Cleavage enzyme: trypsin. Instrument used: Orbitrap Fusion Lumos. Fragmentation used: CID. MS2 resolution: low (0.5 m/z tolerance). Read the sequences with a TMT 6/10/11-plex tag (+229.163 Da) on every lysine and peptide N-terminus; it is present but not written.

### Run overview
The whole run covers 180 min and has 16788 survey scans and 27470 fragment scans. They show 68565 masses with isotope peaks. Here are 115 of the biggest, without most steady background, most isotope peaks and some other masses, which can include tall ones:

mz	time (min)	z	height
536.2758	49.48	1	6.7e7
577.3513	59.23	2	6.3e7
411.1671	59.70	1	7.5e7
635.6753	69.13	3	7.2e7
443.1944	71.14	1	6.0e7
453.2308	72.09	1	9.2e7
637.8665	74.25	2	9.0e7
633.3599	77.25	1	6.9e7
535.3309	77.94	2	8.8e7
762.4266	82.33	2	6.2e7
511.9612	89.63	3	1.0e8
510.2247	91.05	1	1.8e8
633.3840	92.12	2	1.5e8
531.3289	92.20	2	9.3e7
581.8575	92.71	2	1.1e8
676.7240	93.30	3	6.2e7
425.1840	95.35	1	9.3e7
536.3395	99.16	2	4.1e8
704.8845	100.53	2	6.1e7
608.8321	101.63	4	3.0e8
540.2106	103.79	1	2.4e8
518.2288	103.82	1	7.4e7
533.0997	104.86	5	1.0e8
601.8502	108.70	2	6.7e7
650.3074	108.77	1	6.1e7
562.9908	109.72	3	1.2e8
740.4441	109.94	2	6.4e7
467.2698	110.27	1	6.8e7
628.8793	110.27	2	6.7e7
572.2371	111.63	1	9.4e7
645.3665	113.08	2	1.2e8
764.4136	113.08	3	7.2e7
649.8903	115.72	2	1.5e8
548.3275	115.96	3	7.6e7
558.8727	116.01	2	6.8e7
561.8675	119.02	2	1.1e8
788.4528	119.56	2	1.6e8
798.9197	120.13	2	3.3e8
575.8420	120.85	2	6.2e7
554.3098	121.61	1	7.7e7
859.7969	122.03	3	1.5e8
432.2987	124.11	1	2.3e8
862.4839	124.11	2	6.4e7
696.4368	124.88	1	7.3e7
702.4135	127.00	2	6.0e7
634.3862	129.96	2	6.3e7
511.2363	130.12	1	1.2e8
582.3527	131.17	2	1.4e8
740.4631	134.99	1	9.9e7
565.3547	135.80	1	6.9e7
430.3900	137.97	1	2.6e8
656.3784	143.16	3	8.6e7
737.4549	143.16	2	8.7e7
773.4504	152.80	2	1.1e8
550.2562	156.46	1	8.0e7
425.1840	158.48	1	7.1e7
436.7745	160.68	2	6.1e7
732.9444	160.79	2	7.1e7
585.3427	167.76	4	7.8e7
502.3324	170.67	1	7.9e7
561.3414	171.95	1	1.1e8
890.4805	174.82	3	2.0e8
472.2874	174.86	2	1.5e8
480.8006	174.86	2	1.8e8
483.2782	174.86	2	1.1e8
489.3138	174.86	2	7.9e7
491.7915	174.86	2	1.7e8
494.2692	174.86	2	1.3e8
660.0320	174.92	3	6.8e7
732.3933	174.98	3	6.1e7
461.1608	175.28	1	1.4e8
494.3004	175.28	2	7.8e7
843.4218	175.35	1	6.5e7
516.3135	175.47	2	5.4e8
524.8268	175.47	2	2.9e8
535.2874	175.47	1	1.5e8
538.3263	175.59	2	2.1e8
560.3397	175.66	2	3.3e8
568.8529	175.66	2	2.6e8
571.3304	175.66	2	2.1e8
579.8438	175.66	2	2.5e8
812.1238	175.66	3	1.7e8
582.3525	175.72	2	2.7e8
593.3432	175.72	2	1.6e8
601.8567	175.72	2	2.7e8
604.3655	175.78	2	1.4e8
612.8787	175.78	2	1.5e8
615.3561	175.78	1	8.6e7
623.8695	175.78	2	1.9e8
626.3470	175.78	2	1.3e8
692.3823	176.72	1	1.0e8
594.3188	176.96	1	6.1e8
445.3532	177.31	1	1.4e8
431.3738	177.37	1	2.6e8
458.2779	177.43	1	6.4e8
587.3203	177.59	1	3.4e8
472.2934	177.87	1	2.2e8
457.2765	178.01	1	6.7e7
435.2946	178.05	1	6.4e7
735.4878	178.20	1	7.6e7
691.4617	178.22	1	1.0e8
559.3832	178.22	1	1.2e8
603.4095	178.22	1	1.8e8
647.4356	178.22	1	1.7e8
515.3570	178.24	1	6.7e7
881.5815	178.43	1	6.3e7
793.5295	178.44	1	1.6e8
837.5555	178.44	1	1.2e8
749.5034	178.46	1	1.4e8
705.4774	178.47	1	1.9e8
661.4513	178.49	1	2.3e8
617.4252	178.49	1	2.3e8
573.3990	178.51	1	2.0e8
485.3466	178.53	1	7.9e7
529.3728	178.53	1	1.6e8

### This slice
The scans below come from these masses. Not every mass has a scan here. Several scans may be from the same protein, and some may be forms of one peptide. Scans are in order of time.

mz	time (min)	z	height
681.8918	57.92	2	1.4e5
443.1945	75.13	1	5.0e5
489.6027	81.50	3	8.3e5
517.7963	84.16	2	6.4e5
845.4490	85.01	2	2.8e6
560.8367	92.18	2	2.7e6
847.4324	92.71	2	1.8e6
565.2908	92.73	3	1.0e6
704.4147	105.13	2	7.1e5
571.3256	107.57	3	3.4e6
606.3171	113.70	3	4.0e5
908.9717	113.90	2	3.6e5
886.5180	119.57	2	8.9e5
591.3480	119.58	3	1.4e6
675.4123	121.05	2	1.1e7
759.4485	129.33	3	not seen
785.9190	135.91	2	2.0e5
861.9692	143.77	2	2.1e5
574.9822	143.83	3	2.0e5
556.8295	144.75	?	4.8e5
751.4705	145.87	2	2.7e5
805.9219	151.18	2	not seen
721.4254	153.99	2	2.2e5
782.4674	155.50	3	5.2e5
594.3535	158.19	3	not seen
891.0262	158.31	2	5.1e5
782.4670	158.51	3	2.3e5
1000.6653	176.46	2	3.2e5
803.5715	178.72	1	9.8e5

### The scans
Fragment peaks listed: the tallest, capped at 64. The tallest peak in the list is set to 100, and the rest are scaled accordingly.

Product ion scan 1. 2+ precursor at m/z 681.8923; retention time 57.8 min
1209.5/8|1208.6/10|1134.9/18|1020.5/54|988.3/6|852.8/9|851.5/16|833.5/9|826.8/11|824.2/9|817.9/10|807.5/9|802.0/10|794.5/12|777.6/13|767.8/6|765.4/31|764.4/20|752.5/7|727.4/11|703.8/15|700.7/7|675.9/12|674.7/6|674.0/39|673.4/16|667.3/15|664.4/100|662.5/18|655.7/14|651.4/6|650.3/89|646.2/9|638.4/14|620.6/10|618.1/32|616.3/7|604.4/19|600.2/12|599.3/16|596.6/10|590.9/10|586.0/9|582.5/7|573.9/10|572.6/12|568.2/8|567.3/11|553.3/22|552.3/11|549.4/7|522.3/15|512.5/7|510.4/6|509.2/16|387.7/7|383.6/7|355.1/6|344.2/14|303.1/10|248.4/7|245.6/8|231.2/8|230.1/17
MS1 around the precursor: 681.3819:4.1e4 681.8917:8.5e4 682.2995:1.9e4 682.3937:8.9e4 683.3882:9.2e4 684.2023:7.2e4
Assignments:
| m/z | ion |
|---|---|
| 650.3 | y4-NH3 |
| 764.4 | y5 |
| 851.5 | y6 |
| 599.3 | b4 |
| 667.3 | y4 |
| 344.2 | b1 |
| 651.4 | y4-NH3 13C |
Hits:
  NPASPAYGK | 0.98

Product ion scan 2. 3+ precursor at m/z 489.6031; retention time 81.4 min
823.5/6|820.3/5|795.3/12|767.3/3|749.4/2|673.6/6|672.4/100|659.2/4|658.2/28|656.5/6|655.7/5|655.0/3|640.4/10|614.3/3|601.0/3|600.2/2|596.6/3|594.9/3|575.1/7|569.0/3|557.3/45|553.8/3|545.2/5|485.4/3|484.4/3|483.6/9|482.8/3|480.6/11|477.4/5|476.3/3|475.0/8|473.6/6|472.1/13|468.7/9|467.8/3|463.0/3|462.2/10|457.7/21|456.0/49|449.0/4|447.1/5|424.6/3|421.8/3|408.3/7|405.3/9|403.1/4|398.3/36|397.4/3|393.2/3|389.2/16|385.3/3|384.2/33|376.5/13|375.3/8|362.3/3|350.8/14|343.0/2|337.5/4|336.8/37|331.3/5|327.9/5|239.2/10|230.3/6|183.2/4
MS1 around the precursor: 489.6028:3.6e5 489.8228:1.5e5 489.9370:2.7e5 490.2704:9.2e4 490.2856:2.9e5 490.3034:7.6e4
Assignments:
| m/z | ion |
|---|---|
| 672.4 | y5 |
| 456.0 | y7 2+ |
| 557.3 | b3 |
| 336.8 | y5 2+ |
| 398.3 | b5 2+ |
| 658.2 | b4 |
| 389.2 | b5-H2O 2+ |
| 795.3 | b5 |
| 640.4 | b4-H2O |
| 462.2 | y3 |
| 483.6 | parent-H2O 3+ |
| 405.3 | y6 2+ |
| 575.1 | y4 |
| 659.2 | b4 13C |
Hits:
  TPETHPLTWR | 0.99

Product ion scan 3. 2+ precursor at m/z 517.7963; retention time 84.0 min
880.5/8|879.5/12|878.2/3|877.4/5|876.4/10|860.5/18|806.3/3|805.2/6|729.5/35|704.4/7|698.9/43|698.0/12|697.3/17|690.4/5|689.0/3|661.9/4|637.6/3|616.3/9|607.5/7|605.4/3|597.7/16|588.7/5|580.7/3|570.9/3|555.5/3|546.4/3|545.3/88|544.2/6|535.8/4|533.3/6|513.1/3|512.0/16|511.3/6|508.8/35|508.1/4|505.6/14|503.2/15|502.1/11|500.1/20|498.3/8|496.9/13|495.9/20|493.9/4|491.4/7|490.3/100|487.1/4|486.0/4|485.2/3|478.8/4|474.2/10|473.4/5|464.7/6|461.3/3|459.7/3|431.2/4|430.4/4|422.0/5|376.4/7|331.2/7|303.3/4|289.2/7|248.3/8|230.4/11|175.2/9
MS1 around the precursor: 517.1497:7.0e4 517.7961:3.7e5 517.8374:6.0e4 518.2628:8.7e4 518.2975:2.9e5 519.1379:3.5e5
Assignments:
| m/z | ion |
|---|---|
| 490.3 | y4 |
| 545.3 | b3 |
| 508.8 | parent-H2O 2+ |
| 729.5 | b5 |
| 860.5 | b6 |
| 616.3 | b4 |
| 175.2 | y1 |
| 331.2 | b1 |
| 491.4 | y4 13C |
| 704.4 | y6 |
| 289.2 | y2-NH3 |
| 546.4 | b3 13C |
| 605.4 | y5 |
Hits:
  TVDALMR | 0.98

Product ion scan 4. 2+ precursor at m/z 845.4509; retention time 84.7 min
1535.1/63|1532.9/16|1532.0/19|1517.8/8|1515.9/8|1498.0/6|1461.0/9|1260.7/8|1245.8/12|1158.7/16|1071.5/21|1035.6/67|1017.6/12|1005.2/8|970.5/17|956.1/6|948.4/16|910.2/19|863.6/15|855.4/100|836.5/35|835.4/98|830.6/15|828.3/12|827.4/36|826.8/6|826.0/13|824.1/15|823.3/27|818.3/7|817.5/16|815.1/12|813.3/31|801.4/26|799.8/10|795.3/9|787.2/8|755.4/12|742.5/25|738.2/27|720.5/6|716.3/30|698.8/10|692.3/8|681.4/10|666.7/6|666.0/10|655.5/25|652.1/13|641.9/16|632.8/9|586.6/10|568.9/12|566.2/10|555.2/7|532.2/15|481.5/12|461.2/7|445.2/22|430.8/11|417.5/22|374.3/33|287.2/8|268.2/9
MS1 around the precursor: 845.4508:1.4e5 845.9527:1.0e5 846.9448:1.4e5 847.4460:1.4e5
Assignments:
| m/z | ion |
|---|---|
| 855.4 | y8 |
| 835.4 | b7 |
| 1035.6 | b9 |
| 374.3 | b2 |
| 742.5 | y7 |
| 655.5 | y6 |
| 445.2 | b3 |
| 1071.5 | y10 |
| 970.5 | y9 |
| 817.5 | b7-H2O |
| 948.4 | b8 |
| 1158.7 | y11 |
| 532.2 | b4 |
| 1017.6 | b9-H2O |
| 1245.8 | y12 |
| 1515.9 | b14 |
| 692.3 | a6 |
| 287.2 | b1 |
| 1260.7 | b11 |
| 720.5 | b6 |
| 1498.0 | b14-H2O |
Hits:
  GSASSTDLSPQAIAR | 0.99

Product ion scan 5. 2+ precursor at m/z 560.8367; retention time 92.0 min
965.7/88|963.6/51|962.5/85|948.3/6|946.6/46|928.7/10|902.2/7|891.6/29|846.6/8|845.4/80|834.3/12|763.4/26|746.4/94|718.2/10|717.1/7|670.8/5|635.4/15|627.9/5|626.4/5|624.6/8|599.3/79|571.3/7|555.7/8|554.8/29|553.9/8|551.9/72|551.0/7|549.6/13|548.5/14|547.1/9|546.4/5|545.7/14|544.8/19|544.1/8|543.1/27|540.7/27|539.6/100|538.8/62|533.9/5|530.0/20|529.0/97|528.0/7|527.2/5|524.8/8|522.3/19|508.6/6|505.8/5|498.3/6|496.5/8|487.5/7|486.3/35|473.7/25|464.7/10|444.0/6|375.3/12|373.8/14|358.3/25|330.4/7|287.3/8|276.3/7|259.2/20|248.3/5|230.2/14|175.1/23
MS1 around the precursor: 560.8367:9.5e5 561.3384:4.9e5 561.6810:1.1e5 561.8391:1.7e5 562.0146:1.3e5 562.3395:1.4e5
Assignments:
| m/z | ion |
|---|---|
| 746.4 | b5 |
| 845.4 | b6 |
| 599.3 | b4 |
| 551.9 | parent-H2O 2+ |
| 946.6 | b7 |
| 486.3 | b3 |
| 763.4 | y6 |
| 358.3 | b2 |
| 175.1 | y1 |
| 259.2 | a1 |
| 522.3 | y4 |
| 635.4 | y5 |
| 375.3 | y3 |
| 846.6 | b6 13C |
| 287.3 | b1 |
| 276.3 | y2 |
| 487.5 | b3 13C |
| 571.3 | a4 |
Hits:
  GAQLFVTR | 0.99

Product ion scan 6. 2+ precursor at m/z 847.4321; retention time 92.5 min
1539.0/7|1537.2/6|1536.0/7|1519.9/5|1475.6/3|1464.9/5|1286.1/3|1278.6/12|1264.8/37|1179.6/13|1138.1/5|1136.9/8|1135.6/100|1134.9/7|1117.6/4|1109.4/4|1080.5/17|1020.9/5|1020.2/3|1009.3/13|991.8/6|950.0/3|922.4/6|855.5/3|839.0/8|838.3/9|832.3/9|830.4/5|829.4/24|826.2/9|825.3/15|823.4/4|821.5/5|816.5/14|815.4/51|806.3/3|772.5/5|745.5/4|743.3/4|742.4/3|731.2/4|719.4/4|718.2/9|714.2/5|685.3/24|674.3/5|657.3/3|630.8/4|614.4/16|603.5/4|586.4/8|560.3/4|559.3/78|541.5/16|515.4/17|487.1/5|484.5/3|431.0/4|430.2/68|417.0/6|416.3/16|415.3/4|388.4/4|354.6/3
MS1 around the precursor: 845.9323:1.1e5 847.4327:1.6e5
Assignments:
| m/z | ion |
|---|---|
| 1135.6 | b9 |
| 559.3 | y5 |
| 430.2 | y4 |
| 1264.8 | b10 |
| 685.3 | b5 |
| 1080.5 | y10 |
| 515.4 | b3 |
| 614.4 | b4 |
| 416.3 | b2 |
| 1179.6 | y11 |
| 1009.3 | y9 |
| 1278.6 | y12 |
| 838.3 | parent-H2O 2+ |
| 586.4 | a4 |
| 922.4 | y8 |
| 674.3 | y6 |
| 821.5 | y7 |
| 1519.9 | b13 |
| 772.5 | b6 |
| 1117.6 | b9-H2O |
| 560.3 | y5 13C |
| 388.4 | a2 |
| 855.5 | b7-H2O |
Hits:
  GEVVASTFDEPASR | 0.99

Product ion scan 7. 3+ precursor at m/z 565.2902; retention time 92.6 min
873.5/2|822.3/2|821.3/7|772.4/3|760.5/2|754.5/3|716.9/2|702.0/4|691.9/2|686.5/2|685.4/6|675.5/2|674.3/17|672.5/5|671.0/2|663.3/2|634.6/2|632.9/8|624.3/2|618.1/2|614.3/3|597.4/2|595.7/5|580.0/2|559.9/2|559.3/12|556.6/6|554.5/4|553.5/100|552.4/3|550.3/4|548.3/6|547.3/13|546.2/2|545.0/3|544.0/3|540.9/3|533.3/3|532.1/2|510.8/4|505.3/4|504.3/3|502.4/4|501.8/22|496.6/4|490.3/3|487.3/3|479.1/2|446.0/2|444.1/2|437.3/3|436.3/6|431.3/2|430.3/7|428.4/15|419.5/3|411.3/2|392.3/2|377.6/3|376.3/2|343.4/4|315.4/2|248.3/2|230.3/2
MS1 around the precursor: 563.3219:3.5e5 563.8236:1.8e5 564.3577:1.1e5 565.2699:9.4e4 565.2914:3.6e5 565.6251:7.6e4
The same neutral mass as scan 6, at another charge and at about the same time. Recurring here: that scan's b5, b6, y4, y5, y6 and y7.
Assignments:
| m/z | ion |
|---|---|
| 501.8 | b8-H2O 2+ |
| 674.3 | y6 |
| 428.4 | b7-H2O 2+ |
| 559.3 | y5 |
| 430.3 | y4 |
| 821.3 | y7 |
| 685.4 | b5 |
| 505.3 | y9 2+ |
| 510.8 | b8 2+ |
| 772.4 | b6 |
| 540.9 | y10 2+ |
| 754.5 | b6-H2O |
| 487.3 | a3 |
| 411.3 | y7 2+ |
| 675.5 | y6 13C |
| 873.5 | b7 |
| 822.3 | y7 13C |
| 431.3 | y4 13C |
| 686.5 | b5 13C |
Hits:
  GEVVASTFDEPASR | 0.99

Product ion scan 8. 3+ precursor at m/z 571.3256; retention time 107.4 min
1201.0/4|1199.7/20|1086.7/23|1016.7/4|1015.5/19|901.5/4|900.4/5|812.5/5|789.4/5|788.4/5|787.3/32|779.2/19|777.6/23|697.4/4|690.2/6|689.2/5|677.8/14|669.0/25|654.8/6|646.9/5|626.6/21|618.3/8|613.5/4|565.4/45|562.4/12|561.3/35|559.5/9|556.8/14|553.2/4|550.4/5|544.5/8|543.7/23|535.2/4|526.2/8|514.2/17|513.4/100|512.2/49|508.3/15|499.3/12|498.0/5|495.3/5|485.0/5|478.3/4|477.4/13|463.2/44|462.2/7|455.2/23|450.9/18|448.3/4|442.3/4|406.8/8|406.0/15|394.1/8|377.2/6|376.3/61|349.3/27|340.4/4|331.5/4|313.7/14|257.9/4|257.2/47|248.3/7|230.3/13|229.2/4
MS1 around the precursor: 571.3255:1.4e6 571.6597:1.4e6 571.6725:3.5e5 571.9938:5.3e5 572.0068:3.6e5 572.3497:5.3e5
Assignments:
| m/z | ion |
|---|---|
| 513.4 | y2 |
| 376.3 | y1 |
| 257.2 | y2 2+ |
| 565.4 | parent-H2O 3+ |
| 463.2 | y6 2+ |
| 561.3 | b3 |
| 787.3 | b5 |
| 349.3 | y4 2+ |
| 669.0 | b10 2+ |
| 1086.7 | b8 |
| 543.7 | b8 2+ |
| 626.6 | y3 |
| 1199.7 | b9 |
| 1015.5 | b7 |
| 450.9 | b6 2+ |
| 514.2 | y2 13C |
| 508.3 | b7 2+ |
| 313.7 | y3 2+ |
| 677.8 | y10 2+ |
| 499.3 | b7-H2O 2+ |
| 562.4 | b3 13C |
| 406.8 | y5 2+ |
| 377.2 | y1 13C |
| 788.4 | b5 13C |
| 812.5 | y5 |
| 495.3 | y2-H2O |
| 900.4 | b6 |
| 697.4 | y4 |
| 1016.7 | b7 13C |
Hits:
  ETTPELDALHK | 0.99

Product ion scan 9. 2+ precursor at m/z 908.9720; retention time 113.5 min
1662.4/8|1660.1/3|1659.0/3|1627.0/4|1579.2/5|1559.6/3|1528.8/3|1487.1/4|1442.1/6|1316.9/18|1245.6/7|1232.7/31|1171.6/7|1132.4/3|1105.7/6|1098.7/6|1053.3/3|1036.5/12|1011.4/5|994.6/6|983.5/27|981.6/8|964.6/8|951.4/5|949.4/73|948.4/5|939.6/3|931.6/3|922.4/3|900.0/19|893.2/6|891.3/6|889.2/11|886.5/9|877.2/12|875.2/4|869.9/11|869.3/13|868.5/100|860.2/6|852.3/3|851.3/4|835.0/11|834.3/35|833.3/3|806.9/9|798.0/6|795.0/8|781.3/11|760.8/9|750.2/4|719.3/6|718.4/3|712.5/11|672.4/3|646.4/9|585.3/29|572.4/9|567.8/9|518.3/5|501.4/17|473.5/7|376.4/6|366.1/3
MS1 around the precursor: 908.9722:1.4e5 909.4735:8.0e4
Assignments:
| m/z | ion |
|---|---|
| 868.5 | y8 |
| 949.4 | b7 |
| 834.3 | b6 |
| 1232.7 | b10 |
| 585.3 | y5 |
| 983.5 | y9 |
| 900.0 | parent-H2O 2+ |
| 1316.9 | y12 |
| 501.4 | b3 |
| 869.3 | y8 13C |
| 1036.5 | b8 |
| 781.3 | y7 |
| 572.4 | b4 |
| 473.5 | a3 |
| 1245.6 | y11 |
| 719.3 | b5 |
| 1528.8 | b13 |
| 931.6 | b7-H2O |
Hits:
  TGIAFDDSPVPAQNR | 0.99

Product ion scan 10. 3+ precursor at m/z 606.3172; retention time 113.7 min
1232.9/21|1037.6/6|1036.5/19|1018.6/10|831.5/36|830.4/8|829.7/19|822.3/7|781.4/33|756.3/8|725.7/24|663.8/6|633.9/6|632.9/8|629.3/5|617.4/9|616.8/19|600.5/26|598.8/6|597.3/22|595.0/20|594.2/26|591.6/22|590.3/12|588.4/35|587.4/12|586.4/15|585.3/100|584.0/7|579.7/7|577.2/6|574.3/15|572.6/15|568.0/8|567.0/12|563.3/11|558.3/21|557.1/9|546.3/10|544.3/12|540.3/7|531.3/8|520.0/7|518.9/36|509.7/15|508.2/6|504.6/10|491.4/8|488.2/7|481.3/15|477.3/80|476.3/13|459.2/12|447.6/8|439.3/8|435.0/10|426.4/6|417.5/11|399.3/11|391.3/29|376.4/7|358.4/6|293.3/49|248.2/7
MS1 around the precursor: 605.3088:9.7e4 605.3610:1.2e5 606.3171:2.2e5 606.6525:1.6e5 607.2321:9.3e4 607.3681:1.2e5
Same neutral mass as scan 9, in a different charge state and at about the same time. Shared peaks include that scan's b8, y5 and y7.
Assignments:
| m/z | ion |
|---|---|
| 585.3 | y5 |
| 293.3 | y5 2+ |
| 518.9 | b8 2+ |
| 781.4 | y7 |
| 391.3 | y7 2+ |
| 600.5 | parent-H2O 3+ |
| 558.3 | b9-H2O 2+ |
| 1036.5 | b8 |
| 616.8 | b10 2+ |
| 509.7 | b8-H2O 2+ |
| 586.4 | y5 13C |
| 544.3 | a4 |
| 435.0 | y8 2+ |
| 488.2 | y4 |
| 1037.6 | b8 13C |
Hits:
  TGIAFDDSPVPAQNR | 0.90

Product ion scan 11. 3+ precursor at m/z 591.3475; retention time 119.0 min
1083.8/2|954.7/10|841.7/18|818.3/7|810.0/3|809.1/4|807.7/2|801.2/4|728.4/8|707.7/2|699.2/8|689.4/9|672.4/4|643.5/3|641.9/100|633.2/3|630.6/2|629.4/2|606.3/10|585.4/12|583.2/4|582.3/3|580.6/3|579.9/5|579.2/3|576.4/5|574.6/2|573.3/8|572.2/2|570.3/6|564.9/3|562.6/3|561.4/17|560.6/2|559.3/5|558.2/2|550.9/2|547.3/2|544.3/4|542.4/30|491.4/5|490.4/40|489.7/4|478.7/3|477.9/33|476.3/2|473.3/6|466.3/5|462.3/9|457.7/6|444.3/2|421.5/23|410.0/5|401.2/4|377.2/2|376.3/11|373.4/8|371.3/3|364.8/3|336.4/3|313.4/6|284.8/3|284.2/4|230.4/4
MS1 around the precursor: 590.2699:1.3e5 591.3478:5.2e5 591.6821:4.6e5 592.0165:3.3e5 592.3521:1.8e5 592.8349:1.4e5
Assignments:
| m/z | ion |
|---|---|
| 641.9 | b10 2+ |
| 490.4 | y2 |
| 477.9 | b7 2+ |
| 542.4 | b8 2+ |
| 421.5 | b6 2+ |
| 841.7 | b6 |
| 561.4 | y3 |
| 585.4 | parent-H2O 3+ |
| 376.3 | y1 |
| 954.7 | b7 |
| 606.3 | b9 2+ |
| 689.4 | y4 |
| 699.2 | b11 2+ |
| 728.4 | b5 |
| 491.4 | y2 13C |
| 466.3 | y6 2+ |
| 562.6 | y3 13C |
| 629.4 | b4 |
| 1083.8 | b8 |
| 377.2 | y1 13C |
Hits:
  AEAQVIIEQANK | 0.99

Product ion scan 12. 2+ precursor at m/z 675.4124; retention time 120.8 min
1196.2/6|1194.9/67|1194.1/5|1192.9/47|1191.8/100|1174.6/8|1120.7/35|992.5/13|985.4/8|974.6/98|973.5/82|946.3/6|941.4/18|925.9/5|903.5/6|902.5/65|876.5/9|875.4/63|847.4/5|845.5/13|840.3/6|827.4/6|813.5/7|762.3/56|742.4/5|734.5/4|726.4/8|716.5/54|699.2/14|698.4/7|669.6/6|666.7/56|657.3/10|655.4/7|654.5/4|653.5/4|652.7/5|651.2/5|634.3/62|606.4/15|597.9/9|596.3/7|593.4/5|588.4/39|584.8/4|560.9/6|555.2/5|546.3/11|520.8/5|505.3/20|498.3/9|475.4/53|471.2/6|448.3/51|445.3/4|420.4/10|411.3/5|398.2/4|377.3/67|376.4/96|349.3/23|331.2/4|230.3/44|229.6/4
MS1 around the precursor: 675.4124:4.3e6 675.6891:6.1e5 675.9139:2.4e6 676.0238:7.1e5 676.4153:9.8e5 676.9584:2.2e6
Assignments:
| m/z | ion |
|---|---|
| 974.6 | b7 |
| 376.4 | y1 |
| 973.5 | y7 |
| 902.5 | y6 |
| 875.4 | b6 |
| 634.3 | b4 |
| 666.7 | parent-H2O 2+ |
| 762.3 | b5 |
| 716.5 | y4 |
| 475.4 | y2 |
| 448.3 | b2 |
| 588.4 | y3 |
| 349.3 | a1 |
| 505.3 | b3 |
| 606.4 | a4 |
| 845.5 | y5 |
| 420.4 | a2 |
| 876.5 | b6 13C |
| 903.5 | y6 13C |
| 734.5 | a5 |
Hits:
  FAGEQLVK | 0.99

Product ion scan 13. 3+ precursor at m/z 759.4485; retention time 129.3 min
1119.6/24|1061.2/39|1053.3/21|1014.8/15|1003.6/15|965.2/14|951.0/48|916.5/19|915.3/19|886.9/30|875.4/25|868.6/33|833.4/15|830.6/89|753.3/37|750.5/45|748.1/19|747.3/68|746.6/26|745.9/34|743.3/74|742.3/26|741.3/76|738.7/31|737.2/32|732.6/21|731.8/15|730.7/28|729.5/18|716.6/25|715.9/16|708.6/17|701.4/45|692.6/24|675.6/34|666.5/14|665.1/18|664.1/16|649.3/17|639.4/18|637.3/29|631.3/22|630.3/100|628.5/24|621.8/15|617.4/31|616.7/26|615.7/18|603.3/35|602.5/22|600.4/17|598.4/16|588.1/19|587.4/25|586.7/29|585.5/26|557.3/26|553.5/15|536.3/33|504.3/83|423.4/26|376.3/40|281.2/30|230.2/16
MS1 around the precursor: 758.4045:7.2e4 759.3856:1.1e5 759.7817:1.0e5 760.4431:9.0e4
Assignments:
| m/z | ion |
|---|---|
| 830.6 | b10 2+ |
| 504.3 | y2 |
| 951.0 | b12 2+ |
| 701.4 | b8 2+ |
| 376.3 | y1 |
| 603.3 | y8 2+ |
| 536.3 | b5 2+ |
| 617.4 | y3 |
| 886.9 | b11 2+ |
| 637.3 | b7 2+ |
| 746.6 | y4 |
| 423.4 | b3 2+ |
| 875.4 | y5 |
| 716.6 | b2 or y10 2+ |
| 587.4 | b1 |
| 692.6 | b8-H2O 2+ |
| 628.5 | b7-H2O 2+ |
| 729.5 | y4-NH3 |
| 600.4 | y3-NH3 |
| 1003.6 | y6 |
Hits:
  KEELLTTQEELQK | 0.99

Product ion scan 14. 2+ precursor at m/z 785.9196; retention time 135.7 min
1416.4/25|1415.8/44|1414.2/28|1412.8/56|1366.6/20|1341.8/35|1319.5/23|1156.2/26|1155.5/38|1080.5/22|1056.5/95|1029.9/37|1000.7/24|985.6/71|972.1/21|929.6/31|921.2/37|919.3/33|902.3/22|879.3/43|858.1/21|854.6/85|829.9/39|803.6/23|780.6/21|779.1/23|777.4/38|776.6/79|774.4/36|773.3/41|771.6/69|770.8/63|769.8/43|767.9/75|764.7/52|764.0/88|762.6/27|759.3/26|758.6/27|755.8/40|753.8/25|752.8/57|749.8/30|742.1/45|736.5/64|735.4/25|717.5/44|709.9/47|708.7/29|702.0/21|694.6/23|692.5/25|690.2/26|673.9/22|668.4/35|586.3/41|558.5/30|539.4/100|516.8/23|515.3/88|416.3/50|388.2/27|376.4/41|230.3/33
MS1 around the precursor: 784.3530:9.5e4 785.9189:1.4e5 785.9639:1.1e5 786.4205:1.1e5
Assignments:
| m/z | ion |
|---|---|
| 539.4 | y2 |
| 1056.5 | y7 |
| 515.3 | b2 |
| 854.6 | y5 |
| 776.6 | parent-H2O 2+ |
| 985.6 | y6 |
| 416.3 | b1 |
| 717.5 | b4 |
| 376.4 | y1 |
| 586.3 | b3 |
| 1155.5 | y8 |
| 668.4 | y3 |
| 558.5 | a3 |
| 388.2 | a1 |
Hits:
  WVAMGEEYK | 0.99

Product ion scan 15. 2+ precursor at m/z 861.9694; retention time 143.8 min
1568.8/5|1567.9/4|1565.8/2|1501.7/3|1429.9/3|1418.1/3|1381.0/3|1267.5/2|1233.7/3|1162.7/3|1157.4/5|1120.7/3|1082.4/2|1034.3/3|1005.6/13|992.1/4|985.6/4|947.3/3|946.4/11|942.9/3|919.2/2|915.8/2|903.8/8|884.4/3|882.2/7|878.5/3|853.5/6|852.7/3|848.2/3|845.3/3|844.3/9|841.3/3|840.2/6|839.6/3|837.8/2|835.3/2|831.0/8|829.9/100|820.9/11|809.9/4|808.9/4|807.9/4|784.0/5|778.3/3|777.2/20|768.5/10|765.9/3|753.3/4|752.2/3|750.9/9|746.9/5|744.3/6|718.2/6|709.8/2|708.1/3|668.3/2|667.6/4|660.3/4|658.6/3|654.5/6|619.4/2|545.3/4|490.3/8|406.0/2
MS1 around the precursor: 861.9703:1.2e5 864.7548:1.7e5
Assignments:
| m/z | ion |
|---|---|
| 777.2 | y5 |
| 1005.6 | y7 |
| 946.4 | b6 |
| 490.3 | y2 or b2 |
| 718.2 | b4 |
| 947.3 | b6 13C |
| 778.3 | y5 13C |
| 619.4 | y3 |
Hits:
  IM[+15.9949]IDLDGTENK | 0.99

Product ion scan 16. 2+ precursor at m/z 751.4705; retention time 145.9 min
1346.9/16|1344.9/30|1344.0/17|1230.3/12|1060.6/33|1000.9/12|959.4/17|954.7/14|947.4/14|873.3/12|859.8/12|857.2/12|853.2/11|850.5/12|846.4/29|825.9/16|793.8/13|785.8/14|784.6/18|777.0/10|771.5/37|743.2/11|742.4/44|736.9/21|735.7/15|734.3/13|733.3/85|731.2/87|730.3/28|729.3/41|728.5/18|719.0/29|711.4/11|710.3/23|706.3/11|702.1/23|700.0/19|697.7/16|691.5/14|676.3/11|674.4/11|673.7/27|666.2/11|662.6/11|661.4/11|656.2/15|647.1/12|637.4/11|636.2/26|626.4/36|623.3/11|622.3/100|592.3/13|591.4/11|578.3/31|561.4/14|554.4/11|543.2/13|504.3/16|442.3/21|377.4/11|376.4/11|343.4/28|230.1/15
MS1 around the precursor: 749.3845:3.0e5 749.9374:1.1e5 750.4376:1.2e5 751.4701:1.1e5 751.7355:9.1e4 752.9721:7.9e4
Assignments:
| m/z | ion |
|---|---|
| 731.2 | y4 |
| 742.4 | parent-H2O 2+ |
| 771.5 | b5 |
| 1060.6 | y7 |
| 846.4 | y5 |
| 343.4 | b1 |
| 442.3 | b2 |
| 959.4 | y6 |
| 504.3 | y2 |
| 543.2 | b3 |
| 376.4 | y1 |
Hits:
  LVTIDNIQK | 0.99

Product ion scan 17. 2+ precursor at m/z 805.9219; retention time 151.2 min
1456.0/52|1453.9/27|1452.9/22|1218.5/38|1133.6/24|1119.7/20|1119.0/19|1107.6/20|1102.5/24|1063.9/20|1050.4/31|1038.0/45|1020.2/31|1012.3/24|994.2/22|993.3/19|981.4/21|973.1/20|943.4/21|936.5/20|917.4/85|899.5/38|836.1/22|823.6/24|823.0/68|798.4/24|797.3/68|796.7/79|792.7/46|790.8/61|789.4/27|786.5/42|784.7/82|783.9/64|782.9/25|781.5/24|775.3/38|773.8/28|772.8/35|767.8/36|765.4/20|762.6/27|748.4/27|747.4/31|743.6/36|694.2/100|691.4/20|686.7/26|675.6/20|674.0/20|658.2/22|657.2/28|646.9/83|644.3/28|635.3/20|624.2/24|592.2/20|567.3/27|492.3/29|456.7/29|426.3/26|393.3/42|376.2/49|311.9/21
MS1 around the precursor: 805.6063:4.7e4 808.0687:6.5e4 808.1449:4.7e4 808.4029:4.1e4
Assignments:
| m/z | ion |
|---|---|
| 694.2 | b4 |
| 917.4 | y7 |
| 796.7 | parent-H2O 2+ |
| 393.3 | b1 |
| 1218.5 | y10 |
| 1050.4 | b7 |
| 492.3 | b2 |
| 936.5 | b6 |
Hits:
  YVSDELNTWVR | 0.99

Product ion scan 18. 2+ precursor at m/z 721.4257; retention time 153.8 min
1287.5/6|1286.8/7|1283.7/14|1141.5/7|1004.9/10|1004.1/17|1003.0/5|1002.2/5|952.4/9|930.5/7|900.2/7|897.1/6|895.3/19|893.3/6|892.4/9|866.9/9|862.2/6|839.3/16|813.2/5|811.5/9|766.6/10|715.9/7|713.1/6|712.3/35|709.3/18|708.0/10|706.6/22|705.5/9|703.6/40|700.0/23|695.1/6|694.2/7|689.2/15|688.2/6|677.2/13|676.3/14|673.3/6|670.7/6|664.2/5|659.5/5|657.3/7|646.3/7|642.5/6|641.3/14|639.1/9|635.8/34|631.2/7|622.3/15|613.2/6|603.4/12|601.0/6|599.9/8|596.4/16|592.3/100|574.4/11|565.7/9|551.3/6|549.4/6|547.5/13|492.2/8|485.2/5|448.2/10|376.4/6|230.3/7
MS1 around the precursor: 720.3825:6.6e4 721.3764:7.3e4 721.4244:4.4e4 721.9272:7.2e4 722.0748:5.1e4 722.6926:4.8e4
Assignments:
| m/z | ion |
|---|---|
| 712.3 | parent-H2O 2+ |
| 895.3 | y5 |
| 839.3 | b5 |
| 676.3 | b4 |
| 547.5 | b3 |
| 603.4 | y3 |
| 766.6 | y4 |
| 448.2 | b2 |
| 952.4 | b6 |
| 376.4 | y1 |
Hits:
  AFVEYLNK | 0.99

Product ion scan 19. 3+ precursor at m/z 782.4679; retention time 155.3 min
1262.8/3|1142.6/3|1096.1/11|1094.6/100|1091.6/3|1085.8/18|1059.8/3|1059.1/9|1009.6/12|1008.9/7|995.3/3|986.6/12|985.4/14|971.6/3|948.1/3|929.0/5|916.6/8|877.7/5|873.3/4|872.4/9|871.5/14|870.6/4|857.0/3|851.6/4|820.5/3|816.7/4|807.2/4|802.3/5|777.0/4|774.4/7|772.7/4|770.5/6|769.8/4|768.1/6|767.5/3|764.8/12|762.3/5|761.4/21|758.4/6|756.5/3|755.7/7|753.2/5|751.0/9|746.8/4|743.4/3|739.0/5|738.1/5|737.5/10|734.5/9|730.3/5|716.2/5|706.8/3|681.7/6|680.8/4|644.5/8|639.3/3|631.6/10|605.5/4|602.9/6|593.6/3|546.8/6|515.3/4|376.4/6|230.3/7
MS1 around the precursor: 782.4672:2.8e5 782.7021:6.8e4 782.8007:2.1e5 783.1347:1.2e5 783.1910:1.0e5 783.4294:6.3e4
Assignments:
| m/z | ion |
|---|---|
| 871.5 | b12 2+ |
| 985.4 | b7 or b14 2+ |
| 1009.6 | y14 2+ |
| 631.6 | y7 2+ |
| 737.5 | y9 2+ |
| 734.5 | y4 |
| 644.5 | b4 |
| 376.4 | y1 |
| 802.3 | y10 2+ |
| 515.3 | b3 |
| 605.5 | y3 |
| 851.6 | y11 2+ |
| 743.4 | b5 |
Hits:
  VGEEVEIVGIKETQK | 0.99

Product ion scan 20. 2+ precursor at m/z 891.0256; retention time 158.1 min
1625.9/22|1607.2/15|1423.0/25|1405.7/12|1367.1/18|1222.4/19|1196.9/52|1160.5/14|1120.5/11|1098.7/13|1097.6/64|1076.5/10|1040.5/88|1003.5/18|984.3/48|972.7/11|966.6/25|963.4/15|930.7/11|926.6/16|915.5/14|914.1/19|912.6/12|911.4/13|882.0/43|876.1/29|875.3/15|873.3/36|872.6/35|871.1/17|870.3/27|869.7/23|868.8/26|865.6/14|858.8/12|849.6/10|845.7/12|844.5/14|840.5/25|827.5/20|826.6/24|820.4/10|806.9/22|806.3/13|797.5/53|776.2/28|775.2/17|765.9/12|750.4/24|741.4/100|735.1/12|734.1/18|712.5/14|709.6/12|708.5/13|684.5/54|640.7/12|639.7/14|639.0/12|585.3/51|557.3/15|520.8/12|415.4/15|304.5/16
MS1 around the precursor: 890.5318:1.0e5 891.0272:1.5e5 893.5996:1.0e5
Assignments:
| m/z | ion |
|---|---|
| 741.4 | y7 |
| 1040.5 | b8 |
| 1097.6 | y10 |
| 684.5 | b5 |
| 797.5 | b6 |
| 1196.9 | y11 |
| 585.3 | b4 |
| 984.3 | y9 |
| 882.0 | parent-H2O 2+ |
| 870.3 | y8 |
| 966.6 | y9-H2O |
| 557.3 | y5 |
| 415.4 | b2 |
| 1098.7 | y10 13C |
| 911.4 | b7 |
| 1405.7 | b12-NH3 |
| 1120.5 | b9-NH3 |
Hits:
  GQGIVLNEPSVVAIR | 0.99

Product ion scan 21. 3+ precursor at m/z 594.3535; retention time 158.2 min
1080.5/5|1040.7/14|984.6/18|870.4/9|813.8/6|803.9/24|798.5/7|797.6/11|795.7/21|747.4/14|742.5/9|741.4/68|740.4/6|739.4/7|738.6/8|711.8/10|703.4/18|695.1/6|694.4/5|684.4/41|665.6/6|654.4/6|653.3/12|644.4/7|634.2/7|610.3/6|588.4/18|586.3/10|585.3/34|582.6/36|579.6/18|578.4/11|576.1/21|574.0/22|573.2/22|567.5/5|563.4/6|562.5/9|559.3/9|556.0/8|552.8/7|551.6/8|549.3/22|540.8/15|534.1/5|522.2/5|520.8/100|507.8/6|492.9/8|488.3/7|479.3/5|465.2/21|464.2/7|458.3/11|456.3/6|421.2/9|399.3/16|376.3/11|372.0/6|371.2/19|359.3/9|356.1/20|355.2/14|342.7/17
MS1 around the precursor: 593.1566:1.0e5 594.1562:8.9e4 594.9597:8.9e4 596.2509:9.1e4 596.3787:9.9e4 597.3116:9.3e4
Same neutral mass as scan 20, at another charge and at about the same time. Shared peaks include that scan's b4, b5, b6, b8, y7, y8 and y9.
Assignments:
| m/z | ion |
|---|---|
| 520.8 | b8 2+ |
| 741.4 | y7 |
| 684.4 | b5 |
| 585.3 | b4 |
| 803.9 | b14 2+ |
| 549.3 | y10 2+ |
| 371.2 | y7 2+ |
| 588.4 | parent-H2O 3+ |
| 984.6 | y9 |
| 747.4 | b13 2+ |
| 1040.7 | b8 |
| 653.3 | b11-H2O 2+ |
| 797.6 | b6 |
| 458.3 | y4 |
| 586.3 | b4 13C |
| 711.8 | b12 2+ |
| 870.4 | y8 |
| 742.5 | y7 13C |
| 359.3 | y3 |
| 492.9 | y9 2+ |
| 644.4 | y6 |
| 798.5 | b6 13C |
| 456.3 | b7 2+ |
Hits:
  GQGIVLNEPSVVAIR | 0.99

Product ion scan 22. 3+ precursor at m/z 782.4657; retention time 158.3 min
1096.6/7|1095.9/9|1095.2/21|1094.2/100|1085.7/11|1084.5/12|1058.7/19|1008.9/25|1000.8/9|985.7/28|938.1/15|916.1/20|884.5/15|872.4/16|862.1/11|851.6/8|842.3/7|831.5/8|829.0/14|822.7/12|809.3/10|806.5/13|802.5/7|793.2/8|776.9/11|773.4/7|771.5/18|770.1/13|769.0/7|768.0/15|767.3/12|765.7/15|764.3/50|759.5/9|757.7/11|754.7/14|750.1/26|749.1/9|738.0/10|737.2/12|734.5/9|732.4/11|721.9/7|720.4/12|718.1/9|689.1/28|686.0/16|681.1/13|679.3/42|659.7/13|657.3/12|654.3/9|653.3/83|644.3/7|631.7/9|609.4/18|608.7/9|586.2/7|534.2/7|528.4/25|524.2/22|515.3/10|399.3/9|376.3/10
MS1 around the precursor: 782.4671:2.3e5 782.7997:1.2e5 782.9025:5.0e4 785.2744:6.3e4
The same precursor as scan 19, but 3 min later. Shared peaks include that scan's b3, b4, y1, y4, y7 2+, y10 2+ and y11 2+.
Assignments:
| m/z | ion |
|---|---|
| 985.7 | b14 2+ or b7 |
| 916.1 | y12 2+ |
| 872.4 | b6 |
| 681.1 | y8 2+ |
| 806.5 | b11 2+ |
| 1084.5 | b8 |
| 376.3 | y1 |
| 515.3 | b3 |
| 631.7 | y7 2+ |
| 734.5 | y4 |
| 851.6 | y11 2+ |
| 802.5 | y10 2+ |
| 644.3 | b4 |
Hits:
  VGEEVEIVGIKETQK | 0.99

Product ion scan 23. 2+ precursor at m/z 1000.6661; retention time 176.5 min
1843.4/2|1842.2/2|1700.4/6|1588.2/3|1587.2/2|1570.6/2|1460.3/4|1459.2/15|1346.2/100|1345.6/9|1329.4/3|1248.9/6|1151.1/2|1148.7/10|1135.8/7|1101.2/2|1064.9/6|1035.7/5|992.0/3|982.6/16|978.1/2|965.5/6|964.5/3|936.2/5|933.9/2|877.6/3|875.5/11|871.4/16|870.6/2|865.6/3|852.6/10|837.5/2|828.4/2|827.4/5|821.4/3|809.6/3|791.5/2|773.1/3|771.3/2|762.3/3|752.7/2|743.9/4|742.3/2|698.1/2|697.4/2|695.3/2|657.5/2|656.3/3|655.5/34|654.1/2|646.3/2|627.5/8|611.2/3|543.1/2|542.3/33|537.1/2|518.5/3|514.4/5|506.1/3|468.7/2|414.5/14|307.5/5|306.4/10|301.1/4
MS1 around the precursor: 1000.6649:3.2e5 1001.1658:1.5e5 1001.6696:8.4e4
Assignments:
| m/z | ion |
|---|---|
| 1346.2 | y13 |
| 655.5 | b4 |
| 542.3 | b3 |
| 1459.2 | y14 |
| 414.5 | b2 |
| 852.6 | y8 |
| 1148.7 | b9 |
| 627.5 | a4 |
| 1135.8 | y11 |
| 1248.9 | y12 |
| 1064.9 | y10 |
| 1035.7 | b8 |
| 301.1 | b1 |
| 1460.3 | y14 13C |
| 656.3 | b4 13C |
| 865.6 | b6 |
| 1587.2 | y15 |
| 837.5 | a6 |
Hits:
  ALQLPIAVLPVAALLLR | 0.99

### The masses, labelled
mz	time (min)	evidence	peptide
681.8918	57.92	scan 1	NPASPAYGK
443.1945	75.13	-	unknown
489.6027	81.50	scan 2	TPETHPLTWR
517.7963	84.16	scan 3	TVDALMR
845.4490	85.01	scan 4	GSASSTDLSPQAIAR
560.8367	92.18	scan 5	GAQLFVTR
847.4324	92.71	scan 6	GEVVASTFDEPASR
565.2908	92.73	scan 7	GEVVASTFDEPASR
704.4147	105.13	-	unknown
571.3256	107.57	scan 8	ETTPELDALHK
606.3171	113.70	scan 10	TGIAFDDSPVPAQNR
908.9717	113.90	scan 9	TGIAFDDSPVPAQNR
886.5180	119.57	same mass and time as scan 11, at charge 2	AEAQVIIEQANK
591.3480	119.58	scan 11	AEAQVIIEQANK
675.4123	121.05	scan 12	FAGEQLVK
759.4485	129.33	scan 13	KEELLTTQEELQK
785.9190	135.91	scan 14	WVAMGEEYK
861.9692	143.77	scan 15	IM[+15.9949]IDLDGTENK
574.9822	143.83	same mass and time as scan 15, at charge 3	IM[+15.9949]IDLDGTENK
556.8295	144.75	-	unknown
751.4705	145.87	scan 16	LVTIDNIQK
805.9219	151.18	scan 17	YVSDELNTWVR
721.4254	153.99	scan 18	AFVEYLNK
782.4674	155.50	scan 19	VGEEVEIVGIKETQK
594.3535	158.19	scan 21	GQGIVLNEPSVVAIR
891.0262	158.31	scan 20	GQGIVLNEPSVVAIR
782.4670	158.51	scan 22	VGEEVEIVGIKETQK
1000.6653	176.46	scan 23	ALQLPIAVLPVAALLLR
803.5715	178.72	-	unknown